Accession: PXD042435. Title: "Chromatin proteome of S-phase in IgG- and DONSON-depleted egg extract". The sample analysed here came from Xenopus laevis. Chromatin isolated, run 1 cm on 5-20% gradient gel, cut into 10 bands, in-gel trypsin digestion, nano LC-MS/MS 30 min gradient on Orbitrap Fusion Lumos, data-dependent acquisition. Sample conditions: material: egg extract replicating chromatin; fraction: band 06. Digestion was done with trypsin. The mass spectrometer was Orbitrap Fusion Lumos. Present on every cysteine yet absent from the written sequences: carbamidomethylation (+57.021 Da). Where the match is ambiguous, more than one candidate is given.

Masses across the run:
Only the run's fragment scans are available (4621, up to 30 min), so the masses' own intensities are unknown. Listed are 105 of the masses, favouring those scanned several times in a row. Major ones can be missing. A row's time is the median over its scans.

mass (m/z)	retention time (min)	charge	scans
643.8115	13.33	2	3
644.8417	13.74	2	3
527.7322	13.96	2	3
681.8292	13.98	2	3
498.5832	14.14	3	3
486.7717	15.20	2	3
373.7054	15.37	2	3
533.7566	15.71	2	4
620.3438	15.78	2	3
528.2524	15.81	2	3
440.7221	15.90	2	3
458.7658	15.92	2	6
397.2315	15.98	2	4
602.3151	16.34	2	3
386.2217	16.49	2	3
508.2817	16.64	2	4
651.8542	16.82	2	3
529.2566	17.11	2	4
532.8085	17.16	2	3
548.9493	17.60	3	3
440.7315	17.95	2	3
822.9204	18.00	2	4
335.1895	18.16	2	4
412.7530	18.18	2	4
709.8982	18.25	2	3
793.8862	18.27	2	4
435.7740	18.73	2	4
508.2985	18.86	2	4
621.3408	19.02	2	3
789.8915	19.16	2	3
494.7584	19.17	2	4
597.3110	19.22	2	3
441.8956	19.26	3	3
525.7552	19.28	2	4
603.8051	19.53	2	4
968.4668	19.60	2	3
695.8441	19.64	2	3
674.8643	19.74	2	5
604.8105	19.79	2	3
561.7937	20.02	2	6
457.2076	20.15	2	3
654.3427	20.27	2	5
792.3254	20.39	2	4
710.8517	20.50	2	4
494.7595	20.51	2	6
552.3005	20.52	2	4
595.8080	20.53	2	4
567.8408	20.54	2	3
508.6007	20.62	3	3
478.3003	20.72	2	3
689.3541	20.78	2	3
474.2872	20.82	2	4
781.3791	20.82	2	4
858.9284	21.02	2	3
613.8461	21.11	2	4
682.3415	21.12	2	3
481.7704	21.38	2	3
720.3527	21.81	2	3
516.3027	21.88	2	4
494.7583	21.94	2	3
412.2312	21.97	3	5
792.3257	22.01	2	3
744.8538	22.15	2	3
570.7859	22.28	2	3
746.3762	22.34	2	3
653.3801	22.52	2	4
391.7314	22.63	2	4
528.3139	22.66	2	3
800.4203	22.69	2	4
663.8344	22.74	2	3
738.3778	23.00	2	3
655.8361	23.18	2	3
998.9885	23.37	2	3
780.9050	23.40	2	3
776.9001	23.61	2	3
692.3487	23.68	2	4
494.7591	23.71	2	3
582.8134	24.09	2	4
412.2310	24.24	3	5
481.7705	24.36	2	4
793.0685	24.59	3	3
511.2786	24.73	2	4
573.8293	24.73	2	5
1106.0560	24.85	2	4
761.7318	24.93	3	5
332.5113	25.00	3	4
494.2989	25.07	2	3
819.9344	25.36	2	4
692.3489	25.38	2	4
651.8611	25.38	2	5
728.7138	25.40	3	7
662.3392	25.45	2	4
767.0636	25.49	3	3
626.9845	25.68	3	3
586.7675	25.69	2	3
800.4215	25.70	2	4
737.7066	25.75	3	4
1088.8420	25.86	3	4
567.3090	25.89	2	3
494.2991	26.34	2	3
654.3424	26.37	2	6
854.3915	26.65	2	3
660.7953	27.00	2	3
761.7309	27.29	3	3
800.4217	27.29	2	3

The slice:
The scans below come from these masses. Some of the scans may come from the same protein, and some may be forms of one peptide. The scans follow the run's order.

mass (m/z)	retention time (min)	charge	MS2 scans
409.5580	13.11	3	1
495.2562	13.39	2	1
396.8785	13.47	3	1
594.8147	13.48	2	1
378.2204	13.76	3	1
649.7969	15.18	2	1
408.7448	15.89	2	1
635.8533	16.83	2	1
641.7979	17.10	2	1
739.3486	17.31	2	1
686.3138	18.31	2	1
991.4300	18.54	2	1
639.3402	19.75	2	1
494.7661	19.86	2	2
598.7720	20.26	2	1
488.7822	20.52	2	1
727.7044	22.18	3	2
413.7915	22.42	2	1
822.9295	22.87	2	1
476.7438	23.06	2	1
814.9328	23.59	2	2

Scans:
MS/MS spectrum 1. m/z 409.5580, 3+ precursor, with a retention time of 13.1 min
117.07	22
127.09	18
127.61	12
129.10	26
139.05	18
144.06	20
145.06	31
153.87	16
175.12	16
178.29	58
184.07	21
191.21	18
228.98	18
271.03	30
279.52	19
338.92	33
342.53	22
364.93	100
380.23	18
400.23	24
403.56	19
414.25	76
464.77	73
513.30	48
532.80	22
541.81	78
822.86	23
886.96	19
Suggested sequence: GSGPTTLGRPQR, probability 99%
Explained peaks: 175.12 (y(1)), 400.23 (y(3)), 414.25 (y(7)^2+), 464.77 (y(8)^2+), 513.30 (y(9)^2+), 342.53 (y(9)^3+), 541.81 (y(10)^2+), 145.06 (b(2)), 532.80 (y(10)-18^2+), 184.07 (b(3)-18), 117.07 (a(2)), 403.56 (prec-18^3+)

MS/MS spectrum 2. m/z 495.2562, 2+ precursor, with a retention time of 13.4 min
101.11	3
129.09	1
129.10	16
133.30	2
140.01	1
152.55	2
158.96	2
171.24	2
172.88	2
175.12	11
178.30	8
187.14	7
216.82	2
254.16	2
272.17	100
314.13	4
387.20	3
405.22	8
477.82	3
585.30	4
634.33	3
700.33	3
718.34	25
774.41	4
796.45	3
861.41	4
Suggested sequence: KFEPTDPR, probability 99%
Explained peaks: 175.12 (y(1)), 272.17 (y(2)), 387.20 (y(3)), 585.30 (y(5)), 861.41 (y(7)), 405.22 (b(3)), 718.34 (b(6)), 254.16 (y(2)-18), 700.33 (b(6)-18), 101.11 (a(1)), 314.13 (PTD internal)

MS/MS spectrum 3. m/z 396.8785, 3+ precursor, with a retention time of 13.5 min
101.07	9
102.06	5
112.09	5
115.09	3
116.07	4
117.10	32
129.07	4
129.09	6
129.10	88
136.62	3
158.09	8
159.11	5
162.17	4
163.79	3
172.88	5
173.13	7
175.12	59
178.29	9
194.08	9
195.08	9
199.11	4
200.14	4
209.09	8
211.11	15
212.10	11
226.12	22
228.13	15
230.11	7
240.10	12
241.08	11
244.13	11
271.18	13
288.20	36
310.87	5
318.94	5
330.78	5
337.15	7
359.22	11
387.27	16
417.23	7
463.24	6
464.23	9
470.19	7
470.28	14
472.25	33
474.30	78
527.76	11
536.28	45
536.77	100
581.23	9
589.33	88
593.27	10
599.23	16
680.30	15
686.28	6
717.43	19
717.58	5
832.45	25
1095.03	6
Suggested sequence: VQEDKDSVLR, probability 99%
Explained peaks: 175.12 (y(1)), 288.20 (y(2)), 387.27 (y(3)), 474.30 (y(4)), 589.33 (y(5)), 717.43 (y(6)), 359.22 (y(6)^2+), 832.45 (y(7)), 228.13 (b(2)), 158.09 (y(1)-17), 271.18 (y(2)-17), 472.25 (y(8)-18^2+), 536.28 (y(9)-18^2+), 536.77 (y(9)-17^2+), 211.11 (b(2)-17), 200.14 (a(2)), 244.13 (DK internal), 101.07 (Imm-Q), 102.06 (Imm-E), 112.09 (Imm-R-17)

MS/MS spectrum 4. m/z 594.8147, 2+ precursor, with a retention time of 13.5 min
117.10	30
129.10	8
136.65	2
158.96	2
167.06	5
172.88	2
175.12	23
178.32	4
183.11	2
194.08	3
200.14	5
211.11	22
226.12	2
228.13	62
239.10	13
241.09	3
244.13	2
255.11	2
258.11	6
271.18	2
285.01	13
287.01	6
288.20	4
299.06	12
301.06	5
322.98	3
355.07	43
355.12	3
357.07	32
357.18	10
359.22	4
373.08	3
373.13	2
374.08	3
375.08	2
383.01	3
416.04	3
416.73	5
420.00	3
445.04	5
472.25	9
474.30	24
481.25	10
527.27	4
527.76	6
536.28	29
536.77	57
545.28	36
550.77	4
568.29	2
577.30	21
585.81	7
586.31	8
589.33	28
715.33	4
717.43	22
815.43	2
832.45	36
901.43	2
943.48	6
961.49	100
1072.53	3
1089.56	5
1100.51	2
Same neutral mass as scan 3, at another charge and at about the same time. Shared peaks include scan 3's b(2), y(1), y(2), y(4), y(5), y(6), y(6)^2+ and y(7).
Suggested sequence: VQEDKDSVLR, probability 99%
Explained peaks: 175.12 (y(1)), 288.20 (y(2)), 474.30 (y(4)), 589.33 (y(5)), 717.43 (y(6)), 359.22 (y(6)^2+), 832.45 (y(7)), 416.73 (y(7)^2+), 961.49 (y(8)), 481.25 (y(8)^2+), 1089.56 (y(9)), 545.28 (y(9)^2+), 228.13 (b(2)), 357.18 (b(3)), 715.33 (b(6)), 901.43 (b(8)), 271.18 (y(2)-17), 815.43 (y(7)-17), 943.48 (y(8)-18), 472.25 (y(8)-18^2+), 1072.53 (y(9)-17), 536.28 (y(9)-18^2+), 536.77 (y(9)-17^2+), 211.11 (b(2)-17), 200.14 (a(2)), 585.81 (prec-18^2+), 586.31 (prec-17^2+), 244.13 (DK internal), 258.11 (QE internal)

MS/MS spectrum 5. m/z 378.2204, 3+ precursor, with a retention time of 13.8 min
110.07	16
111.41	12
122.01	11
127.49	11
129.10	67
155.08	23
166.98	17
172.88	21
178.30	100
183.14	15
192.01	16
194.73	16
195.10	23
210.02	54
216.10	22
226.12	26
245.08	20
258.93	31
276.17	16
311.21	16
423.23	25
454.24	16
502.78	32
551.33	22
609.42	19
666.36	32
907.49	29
Suggested sequence: KPGAIDKFTR, probability 99%
Explained peaks: 276.17 (y(2)), 423.23 (y(3)), 551.33 (y(4)), 666.36 (y(5)), 907.49 (y(8)), 502.78 (y(9)^2+), 226.12 (PGA internal)

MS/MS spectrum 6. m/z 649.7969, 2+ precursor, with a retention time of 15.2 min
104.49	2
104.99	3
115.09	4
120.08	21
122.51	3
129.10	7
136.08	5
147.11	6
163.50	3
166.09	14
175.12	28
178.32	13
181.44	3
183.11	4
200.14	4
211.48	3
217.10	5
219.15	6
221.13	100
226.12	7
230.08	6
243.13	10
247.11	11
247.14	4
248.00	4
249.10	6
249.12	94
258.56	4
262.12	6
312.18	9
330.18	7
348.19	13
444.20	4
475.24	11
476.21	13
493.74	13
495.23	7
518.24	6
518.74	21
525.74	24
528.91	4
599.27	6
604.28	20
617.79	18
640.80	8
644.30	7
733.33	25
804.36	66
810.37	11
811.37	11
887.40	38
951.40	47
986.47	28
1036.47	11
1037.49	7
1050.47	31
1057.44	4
Suggested sequence: TFVM[Oxidation]AEEYHR, probability 99%
Explained peaks: 175.12 (y(1)), 312.18 (y(2)), 475.24 (y(3)), 604.28 (y(4)), 733.33 (y(5)), 804.36 (y(6)), 951.40 (y(7)), 476.21 (y(7)^2+), 1050.47 (y(8)), 525.74 (y(8)^2+), 599.27 (y(9)^2+), 249.12 (b(2)), 348.19 (b(3)), 495.23 (b(4)), 887.40 (y(7)-64), 444.20 (y(7)-64^2+), 986.47 (y(8)-64), 493.74 (y(8)-64^2+), 330.18 (b(3)-18), 221.13 (a(2)), 617.79 (prec-64^2+), 247.11 (VM[Oxidation] internal), 120.08 (Imm-F), 136.08 (Imm-Y)

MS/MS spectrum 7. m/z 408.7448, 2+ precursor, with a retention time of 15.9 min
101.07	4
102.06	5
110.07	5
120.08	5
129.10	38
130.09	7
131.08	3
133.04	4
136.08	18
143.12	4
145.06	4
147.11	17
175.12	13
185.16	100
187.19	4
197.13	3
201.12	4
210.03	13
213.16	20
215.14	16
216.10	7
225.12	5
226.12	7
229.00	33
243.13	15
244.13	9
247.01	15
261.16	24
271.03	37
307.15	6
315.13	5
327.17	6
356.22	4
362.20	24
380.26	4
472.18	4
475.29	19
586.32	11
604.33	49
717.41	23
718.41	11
Suggested sequence: VLELTNK, probability 98%
Explained peaks: 147.11 (y(1)), 261.16 (y(2)), 362.20 (y(3)), 475.29 (y(4)), 604.33 (y(5)), 717.41 (y(6)), 213.16 (b(2)), 129.10 (y(1)-18), 130.09 (y(1)-17), 244.13 (y(2)-17), 586.32 (y(5)-18), 185.16 (a(2)), 197.13 (LT-18 internal), 215.14 (LT internal), 216.10 (TN internal), 225.12 (LE-18 internal), 243.13 (LE internal), 356.22 (LEL internal), 102.06 (Imm-E)

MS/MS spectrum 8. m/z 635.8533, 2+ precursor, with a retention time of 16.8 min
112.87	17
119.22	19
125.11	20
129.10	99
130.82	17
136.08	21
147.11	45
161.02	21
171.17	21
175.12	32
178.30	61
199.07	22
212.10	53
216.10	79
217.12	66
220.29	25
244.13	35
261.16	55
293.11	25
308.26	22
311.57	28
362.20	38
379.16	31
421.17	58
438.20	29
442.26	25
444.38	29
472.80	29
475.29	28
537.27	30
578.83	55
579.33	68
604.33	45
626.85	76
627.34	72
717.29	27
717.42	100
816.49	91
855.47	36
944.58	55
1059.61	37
Relative to scan 7, this peptide measures about 454.22 Da heavier. Recurring here: scan 7's y(1), y(2), y(3), y(4), y(5) and y(6).
Suggested sequence: NPDKVLELTNK, probability 99%
Explained peaks: 147.11 (y(1)), 261.16 (y(2)), 362.20 (y(3)), 475.29 (y(4)), 604.33 (y(5)), 717.42 (y(6)), 816.49 (y(7)), 944.58 (y(8)), 472.80 (y(8)^2+), 1059.61 (y(9)), 578.83 (y(10)^2+), 212.10 (b(2)), 129.10 (y(1)-18), 244.13 (y(2)-17), 438.20 (b(4)-17), 537.27 (b(5)-17), 626.85 (prec-18^2+), 627.34 (prec-17^2+), 216.10 (TN internal), 579.33 (y(10)^2+ M+1)

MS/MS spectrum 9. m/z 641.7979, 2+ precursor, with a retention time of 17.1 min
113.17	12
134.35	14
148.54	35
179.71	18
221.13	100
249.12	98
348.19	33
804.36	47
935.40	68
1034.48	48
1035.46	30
Relative to scan 6, the neutral mass is about 16.00 Da lighter. Recurring here: scan 6's b(2), b(3) and y(6). Moved by the same mass: that scan's y(7) to 935.40, y(8) to 1034.48.
Suggested sequence: TFVMAEEYHR, probability 90%
Explained peaks: 804.36 (y(6)), 935.40 (y(7)), 1034.48 (y(8)), 249.12 (b(2)), 348.19 (b(3)), 221.13 (a(2))

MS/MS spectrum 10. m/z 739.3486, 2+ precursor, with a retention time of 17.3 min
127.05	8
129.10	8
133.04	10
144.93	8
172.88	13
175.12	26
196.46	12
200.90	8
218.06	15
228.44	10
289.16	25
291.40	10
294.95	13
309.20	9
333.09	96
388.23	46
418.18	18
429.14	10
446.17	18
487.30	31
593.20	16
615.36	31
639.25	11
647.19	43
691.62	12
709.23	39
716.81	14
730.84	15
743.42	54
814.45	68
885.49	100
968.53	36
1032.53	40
Suggested sequence: CGDLM[Oxidation]AAQQVVNR, probability 99%
Explained peaks: 175.12 (y(1)), 289.16 (y(2)), 388.23 (y(3)), 487.30 (y(4)), 615.36 (y(5)), 743.42 (y(6)), 814.45 (y(7)), 885.49 (y(8)), 1032.53 (y(9)), 218.06 (b(2)), 333.09 (b(3)), 446.17 (b(4)), 593.20 (b(5)), 968.53 (y(9)-64), 133.04 (a(1)), 418.18 (a(4)), 730.84 (prec-17^2+)

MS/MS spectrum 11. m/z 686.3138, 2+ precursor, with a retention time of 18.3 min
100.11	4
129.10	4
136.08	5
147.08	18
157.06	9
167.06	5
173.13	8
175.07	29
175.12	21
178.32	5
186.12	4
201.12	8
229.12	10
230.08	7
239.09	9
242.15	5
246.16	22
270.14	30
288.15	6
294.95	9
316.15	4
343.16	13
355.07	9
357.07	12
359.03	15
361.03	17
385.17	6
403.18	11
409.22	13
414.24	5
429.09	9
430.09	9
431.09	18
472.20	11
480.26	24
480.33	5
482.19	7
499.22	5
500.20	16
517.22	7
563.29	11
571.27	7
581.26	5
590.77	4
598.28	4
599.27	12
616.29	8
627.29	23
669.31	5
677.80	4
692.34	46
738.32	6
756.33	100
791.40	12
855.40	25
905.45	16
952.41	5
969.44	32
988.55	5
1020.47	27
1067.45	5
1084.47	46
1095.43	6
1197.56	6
Suggested sequence: SSLDNVEM[Oxidation]AYAR, probability 99%
Explained peaks: 175.12 (y(1)), 246.16 (y(2)), 409.22 (y(3)), 480.26 (y(4)), 627.29 (y(5)), 756.33 (y(6)), 855.40 (y(7)), 969.44 (y(8)), 1084.47 (y(9)), 1197.56 (y(10)), 599.27 (y(10)^2+), 175.07 (b(2)), 288.15 (b(3)), 403.18 (b(4)), 517.22 (b(5)), 616.29 (b(6)), 563.29 (y(5)-64), 692.34 (y(6)-64), 738.32 (y(6)-18), 791.40 (y(7)-64), 905.45 (y(8)-64), 1020.47 (y(9)-64), 1067.45 (y(9)-17), 157.06 (b(2)-18), 270.14 (b(3)-18), 385.17 (b(4)-18), 499.22 (b(5)-18), 500.20 (b(5)-17), 598.28 (b(6)-18), 147.08 (a(2)), 677.80 (prec-17^2+), 173.13 (SL-28 internal), 201.12 (SL internal), 229.12 (LD internal), 230.08 (DN internal), 316.15 (SLD internal), 343.16 (LDN internal), 136.08 (Imm-Y)

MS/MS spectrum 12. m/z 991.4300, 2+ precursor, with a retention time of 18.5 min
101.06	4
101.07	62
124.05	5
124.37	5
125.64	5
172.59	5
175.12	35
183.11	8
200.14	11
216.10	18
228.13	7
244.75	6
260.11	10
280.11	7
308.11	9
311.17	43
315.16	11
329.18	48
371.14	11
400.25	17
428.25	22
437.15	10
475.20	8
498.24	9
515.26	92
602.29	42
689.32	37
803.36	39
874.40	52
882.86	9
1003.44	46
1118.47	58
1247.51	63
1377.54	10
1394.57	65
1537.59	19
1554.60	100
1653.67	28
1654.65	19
Suggested sequence: LSQVCFEDEANSSPQDR, probability 99%
Explained peaks: 175.12 (y(1)), 515.26 (y(4)), 602.29 (y(5)), 689.32 (y(6)), 803.36 (y(7)), 874.40 (y(8)), 1003.44 (y(9)), 1118.47 (y(10)), 1247.51 (y(11)), 1394.57 (y(12)), 1554.60 (y(13)), 1653.67 (y(14)), 329.18 (b(3)), 428.25 (b(4)), 1537.59 (y(13)-17), 882.86 (y(15)-17^2+), 183.11 (b(2)-18), 311.17 (b(3)-18), 400.25 (a(4)), 216.10 (SQ internal), 260.11 (VC internal), 280.11 (CF-28 internal), 308.11 (CF internal), 315.16 (SQV internal), 437.15 (CFE internal), 475.20 (SQVC internal), 101.07 (Imm-Q)

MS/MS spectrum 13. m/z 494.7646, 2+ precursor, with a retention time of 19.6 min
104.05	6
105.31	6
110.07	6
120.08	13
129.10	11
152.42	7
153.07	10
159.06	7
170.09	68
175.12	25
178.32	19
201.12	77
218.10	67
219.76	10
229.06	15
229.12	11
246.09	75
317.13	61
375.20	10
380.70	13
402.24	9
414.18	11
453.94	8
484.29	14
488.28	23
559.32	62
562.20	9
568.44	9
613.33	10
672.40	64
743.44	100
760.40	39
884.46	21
Suggested sequence: NMALAIAER, probability 99%
Explained peaks: 175.12 (y(1)), 375.20 (y(3)), 488.28 (y(4)), 559.32 (y(5)), 672.40 (y(6)), 743.44 (y(7)), 246.09 (b(2)), 317.13 (b(3)), 229.06 (b(2)-17), 218.10 (a(2)), 104.05 (Imm-M)

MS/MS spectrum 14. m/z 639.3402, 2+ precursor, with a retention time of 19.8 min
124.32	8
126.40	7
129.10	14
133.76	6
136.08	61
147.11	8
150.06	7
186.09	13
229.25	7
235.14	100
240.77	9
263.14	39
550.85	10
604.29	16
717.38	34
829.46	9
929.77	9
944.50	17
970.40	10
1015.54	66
Suggested sequence: YVANIIQEEAK, probability 99%
Explained peaks: 147.11 (y(1)), 604.29 (y(5)), 717.38 (y(6)), 944.50 (y(8)), 1015.54 (y(9)), 263.14 (b(2)), 129.10 (y(1)-18), 235.14 (a(2)), 186.09 (AN internal), 136.08 (Imm-Y)

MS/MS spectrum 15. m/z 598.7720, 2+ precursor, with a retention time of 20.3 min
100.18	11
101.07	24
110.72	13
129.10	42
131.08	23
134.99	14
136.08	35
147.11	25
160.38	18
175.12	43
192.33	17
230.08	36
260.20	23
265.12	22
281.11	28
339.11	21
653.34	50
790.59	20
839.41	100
Suggested sequence: DNQGESMFLR, probability 90%
Explained peaks: 175.12 (y(1)), 653.34 (y(5)), 839.41 (y(7)), 230.08 (b(2)), 101.07 (Imm-Q)

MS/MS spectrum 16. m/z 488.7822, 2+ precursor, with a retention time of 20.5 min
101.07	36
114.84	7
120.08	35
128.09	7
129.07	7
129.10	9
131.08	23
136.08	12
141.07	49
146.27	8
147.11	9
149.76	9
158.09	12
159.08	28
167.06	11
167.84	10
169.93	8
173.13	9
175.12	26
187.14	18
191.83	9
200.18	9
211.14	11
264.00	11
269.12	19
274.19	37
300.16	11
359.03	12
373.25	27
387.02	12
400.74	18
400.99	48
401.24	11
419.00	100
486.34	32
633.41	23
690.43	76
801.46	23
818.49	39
Suggested sequence: GTQGFLVVR, probability 99%
Explained peaks: 175.12 (y(1)), 274.19 (y(2)), 373.25 (y(3)), 486.34 (y(4)), 633.41 (y(5)), 690.43 (y(6)), 818.49 (y(7)), 159.08 (b(2)), 158.09 (y(1)-17), 801.46 (y(7)-17), 401.24 (y(7)-17^2+), 141.07 (b(2)-18), 269.12 (b(3)-18), 131.08 (a(2)), 101.07 (Imm-Q), 120.08 (Imm-F)

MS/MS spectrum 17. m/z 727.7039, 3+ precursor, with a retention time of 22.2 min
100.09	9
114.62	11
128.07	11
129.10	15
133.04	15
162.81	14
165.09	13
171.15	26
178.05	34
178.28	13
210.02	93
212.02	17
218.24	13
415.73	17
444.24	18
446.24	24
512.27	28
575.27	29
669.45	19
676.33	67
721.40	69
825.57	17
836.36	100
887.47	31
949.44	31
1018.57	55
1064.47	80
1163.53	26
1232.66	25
Suggested sequence: VVSGHLQPSLVDLCTEAAER, probability 90%
Explained peaks: 446.24 (y(4)), 575.27 (y(5)), 676.33 (y(6)), 836.36 (y(7)), 949.44 (y(8)), 1064.47 (y(9)), 1163.53 (y(10)), 721.40 (b(7)), 1018.57 (b(10)), 1232.66 (b(12)), 887.47 (b(9)-18), 444.24 (b(9)-18^2+), 171.15 (a(2)), 512.27 (PSLVD internal), 133.04 (Imm-C(cam))

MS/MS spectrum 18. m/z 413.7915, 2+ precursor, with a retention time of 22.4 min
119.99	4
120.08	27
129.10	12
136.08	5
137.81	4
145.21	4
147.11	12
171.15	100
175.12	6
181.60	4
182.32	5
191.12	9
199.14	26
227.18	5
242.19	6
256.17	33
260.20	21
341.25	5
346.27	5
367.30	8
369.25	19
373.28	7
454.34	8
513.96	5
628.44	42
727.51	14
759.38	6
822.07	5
Suggested sequence: VVAALLLK, probability 85%; else another sequence or form, probability 15%
Explained peaks: 147.11 (y(1)), 260.20 (y(2)), 373.28 (y(3)), 628.44 (y(6)), 727.51 (y(7)), 199.14 (b(2)), 129.10 (y(1)-18), 171.15 (a(2)), 242.19 (a(3)), 227.18 (LL internal), 256.17 (AAL internal), 369.25 (AALL internal)

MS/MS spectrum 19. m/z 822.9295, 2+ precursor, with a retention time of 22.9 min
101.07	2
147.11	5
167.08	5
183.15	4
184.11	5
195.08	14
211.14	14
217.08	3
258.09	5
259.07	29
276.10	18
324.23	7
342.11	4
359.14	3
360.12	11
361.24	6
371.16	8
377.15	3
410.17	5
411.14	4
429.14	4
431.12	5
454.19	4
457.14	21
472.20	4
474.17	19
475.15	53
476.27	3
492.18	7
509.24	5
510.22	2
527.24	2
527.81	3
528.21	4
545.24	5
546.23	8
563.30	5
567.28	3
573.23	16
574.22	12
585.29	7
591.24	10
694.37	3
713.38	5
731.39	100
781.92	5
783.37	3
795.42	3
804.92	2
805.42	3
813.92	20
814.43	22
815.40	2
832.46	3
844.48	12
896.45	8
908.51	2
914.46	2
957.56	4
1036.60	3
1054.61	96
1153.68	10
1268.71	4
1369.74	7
Suggested sequence: QM[Oxidation]TDVPLIPASDTLK, probability 99%
Explained peaks: 147.11 (y(1)), 361.24 (y(3)), 476.27 (y(4)), 563.30 (y(5)), 731.39 (y(7)), 844.48 (y(8)), 957.56 (y(9)), 1054.61 (y(10)), 527.81 (y(10)^2+), 1153.68 (y(11)), 1268.71 (y(12)), 276.10 (b(2)), 377.15 (b(3)), 492.18 (b(4)), 591.24 (b(5)), 914.46 (b(8)), 713.38 (y(7)-18), 1036.60 (y(10)-18), 258.09 (b(2)-18), 259.07 (b(2)-17), 359.14 (b(3)-18), 360.12 (b(3)-17), 474.17 (b(4)-18), 475.15 (b(4)-17), 527.24 (b(5)-64), 573.23 (b(5)-18), 783.37 (b(7)-18), 896.45 (b(8)-18), 101.07 (a(1)), 813.92 (prec-18^2+), 183.15 (PL-28 internal), 211.14 (PL internal), 217.08 (TD internal), 324.23 (PLI internal), 371.16 (PASD internal), 472.20 (PASDT internal), 585.29 (PASDTL internal), 814.43 (prec-18^2+ M+1)

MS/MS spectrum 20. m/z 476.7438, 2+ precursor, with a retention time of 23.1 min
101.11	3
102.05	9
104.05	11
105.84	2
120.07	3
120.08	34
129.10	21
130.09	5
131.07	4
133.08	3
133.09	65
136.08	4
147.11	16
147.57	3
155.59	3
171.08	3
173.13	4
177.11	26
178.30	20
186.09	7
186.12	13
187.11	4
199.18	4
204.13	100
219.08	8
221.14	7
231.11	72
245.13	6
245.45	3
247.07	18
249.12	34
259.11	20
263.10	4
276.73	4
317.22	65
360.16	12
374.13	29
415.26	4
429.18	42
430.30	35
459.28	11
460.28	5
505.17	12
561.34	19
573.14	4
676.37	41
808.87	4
Suggested sequence: EFDMLLGK, probability 50%; else EFDMILGK, probability 50%
Leucine and isoleucine cannot be told apart here.
Explained peaks under the best match: 147.11 (y(1)), 204.13 (y(2)), 317.22 (y(3)), 430.30 (y(4)), 561.34 (y(5)), 676.37 (y(6)), 129.10 (y(1)-18), 130.09 (y(1)-17), 186.12 (y(2)-18), 187.11 (y(2)-17), 259.11 (b(2)-18), 374.13 (b(3)-18), 505.17 (b(4)-18), 102.05 (a(1)), 249.12 (a(2)), 219.08 (DM-28 internal), 245.13 (ML internal), 247.07 (DM internal), 263.10 (FD internal), 360.16 (DML internal), 101.11 (Imm-K), 104.05 (Imm-M), 120.08 (Imm-F)

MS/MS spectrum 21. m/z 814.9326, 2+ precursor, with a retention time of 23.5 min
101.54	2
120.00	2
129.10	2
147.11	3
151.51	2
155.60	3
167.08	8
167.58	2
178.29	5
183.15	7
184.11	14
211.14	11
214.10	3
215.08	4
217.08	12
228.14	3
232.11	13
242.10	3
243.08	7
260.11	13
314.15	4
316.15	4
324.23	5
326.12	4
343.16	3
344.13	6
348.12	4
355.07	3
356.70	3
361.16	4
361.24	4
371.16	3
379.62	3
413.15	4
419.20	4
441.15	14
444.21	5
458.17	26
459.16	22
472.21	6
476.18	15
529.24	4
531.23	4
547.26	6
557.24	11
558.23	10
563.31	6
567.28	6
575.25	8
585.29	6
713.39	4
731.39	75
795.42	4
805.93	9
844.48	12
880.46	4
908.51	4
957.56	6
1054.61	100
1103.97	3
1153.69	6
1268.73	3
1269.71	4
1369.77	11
Compared with scan 19, the neutral mass is about 15.99 Da lighter. Shared peaks include that scan's y(1), y(5), y(7), y(8), y(9), y(10) and y(11). Shifted by that mass: scan 19's b(2) to 260.11, b(3) to 361.16, b(4) to 476.18, b(5) to 575.25.
Suggested sequence: QMTDVPLIPASDTLK, probability 99%
Explained peaks: 147.11 (y(1)), 563.31 (y(5)), 731.39 (y(7)), 844.48 (y(8)), 957.56 (y(9)), 1054.61 (y(10)), 1153.69 (y(11)), 1369.77 (y(13)), 260.11 (b(2)), 361.16 (b(3)), 476.18 (b(4)), 575.25 (b(5)), 129.10 (y(1)-18), 242.10 (b(2)-18), 243.08 (b(2)-17), 344.13 (b(3)-17), 458.17 (b(4)-18), 459.16 (b(4)-17), 557.24 (b(5)-18), 880.46 (b(8)-18), 232.11 (a(2)), 547.26 (a(5)), 805.93 (prec-18^2+), 183.15 (PL-28 internal), 211.14 (PL internal), 217.08 (TD internal), 316.15 (TDV internal), 324.23 (PLI internal), 348.12 (MTD internal), 371.16 (PASD internal), 472.21 (PASDT internal), 585.29 (PASDTL internal)

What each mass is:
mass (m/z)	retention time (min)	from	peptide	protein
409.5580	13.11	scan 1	GSGPTTLGRPQR	nup93
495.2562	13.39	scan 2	KFEPTDPR	nup93
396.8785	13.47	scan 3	VQEDKDSVLR	nup93
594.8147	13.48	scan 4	VQEDKDSVLR	nup93
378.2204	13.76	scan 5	KPGAIDKFTR	nup93
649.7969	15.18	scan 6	TFVM[Oxidation]AEEYHR	nup93
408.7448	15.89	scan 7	VLELTNK	nup93
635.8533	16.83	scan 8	NPDKVLELTNK	nup93
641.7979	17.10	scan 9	TFVMAEEYHR	nup93
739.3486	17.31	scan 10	CGDLM[Oxidation]AAQQVVNR	nup93
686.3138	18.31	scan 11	SSLDNVEM[Oxidation]AYAR	nup93
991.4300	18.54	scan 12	LSQVCFEDEANSSPQDR	nup93
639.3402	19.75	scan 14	YVANIIQEEAK	BRCT domain-containing protein (A0A974I5N7)
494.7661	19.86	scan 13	NMALAIAER	nup93
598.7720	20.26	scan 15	DNQGESMFLR	nup93
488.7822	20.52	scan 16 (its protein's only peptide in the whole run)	GTQGFLVVR	sun1.S (rests on one peptide)
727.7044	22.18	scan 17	VVSGHLQPSLVDLCTEAAER	nup93
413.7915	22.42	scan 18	VVAALLLK	BRCT domain-containing protein (A0A974I5N7)
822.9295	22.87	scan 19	QM[Oxidation]TDVPLIPASDTLK	nup93
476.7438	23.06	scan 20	EFDMLLGK (I or L uncertain)	nup93
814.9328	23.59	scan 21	QMTDVPLIPASDTLK	nup93

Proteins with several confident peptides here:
- Scans 1, 2, 3, 4, 5, 6, 7, 8, 9, 10, 11, 12, 13, 15, 17, 19, 20 and 21: 15 peptides of Nuclear pore complex protein Nup93 (nup93, Q7ZX96). These scans cover residues 121-130, 176-187, 196-215, 230-244, 329-341, 419-435, 539-546, 560-569, 580-587, 595-604, 635-645, 666-674 and 766-787 of its 820 residues.
- Scans 14 and 18: 2 peptides of BRCT domain-containing protein (XELAEV_18008068mg, A0A974I5N7). These scans cover residues 383-401 of its 904 residues.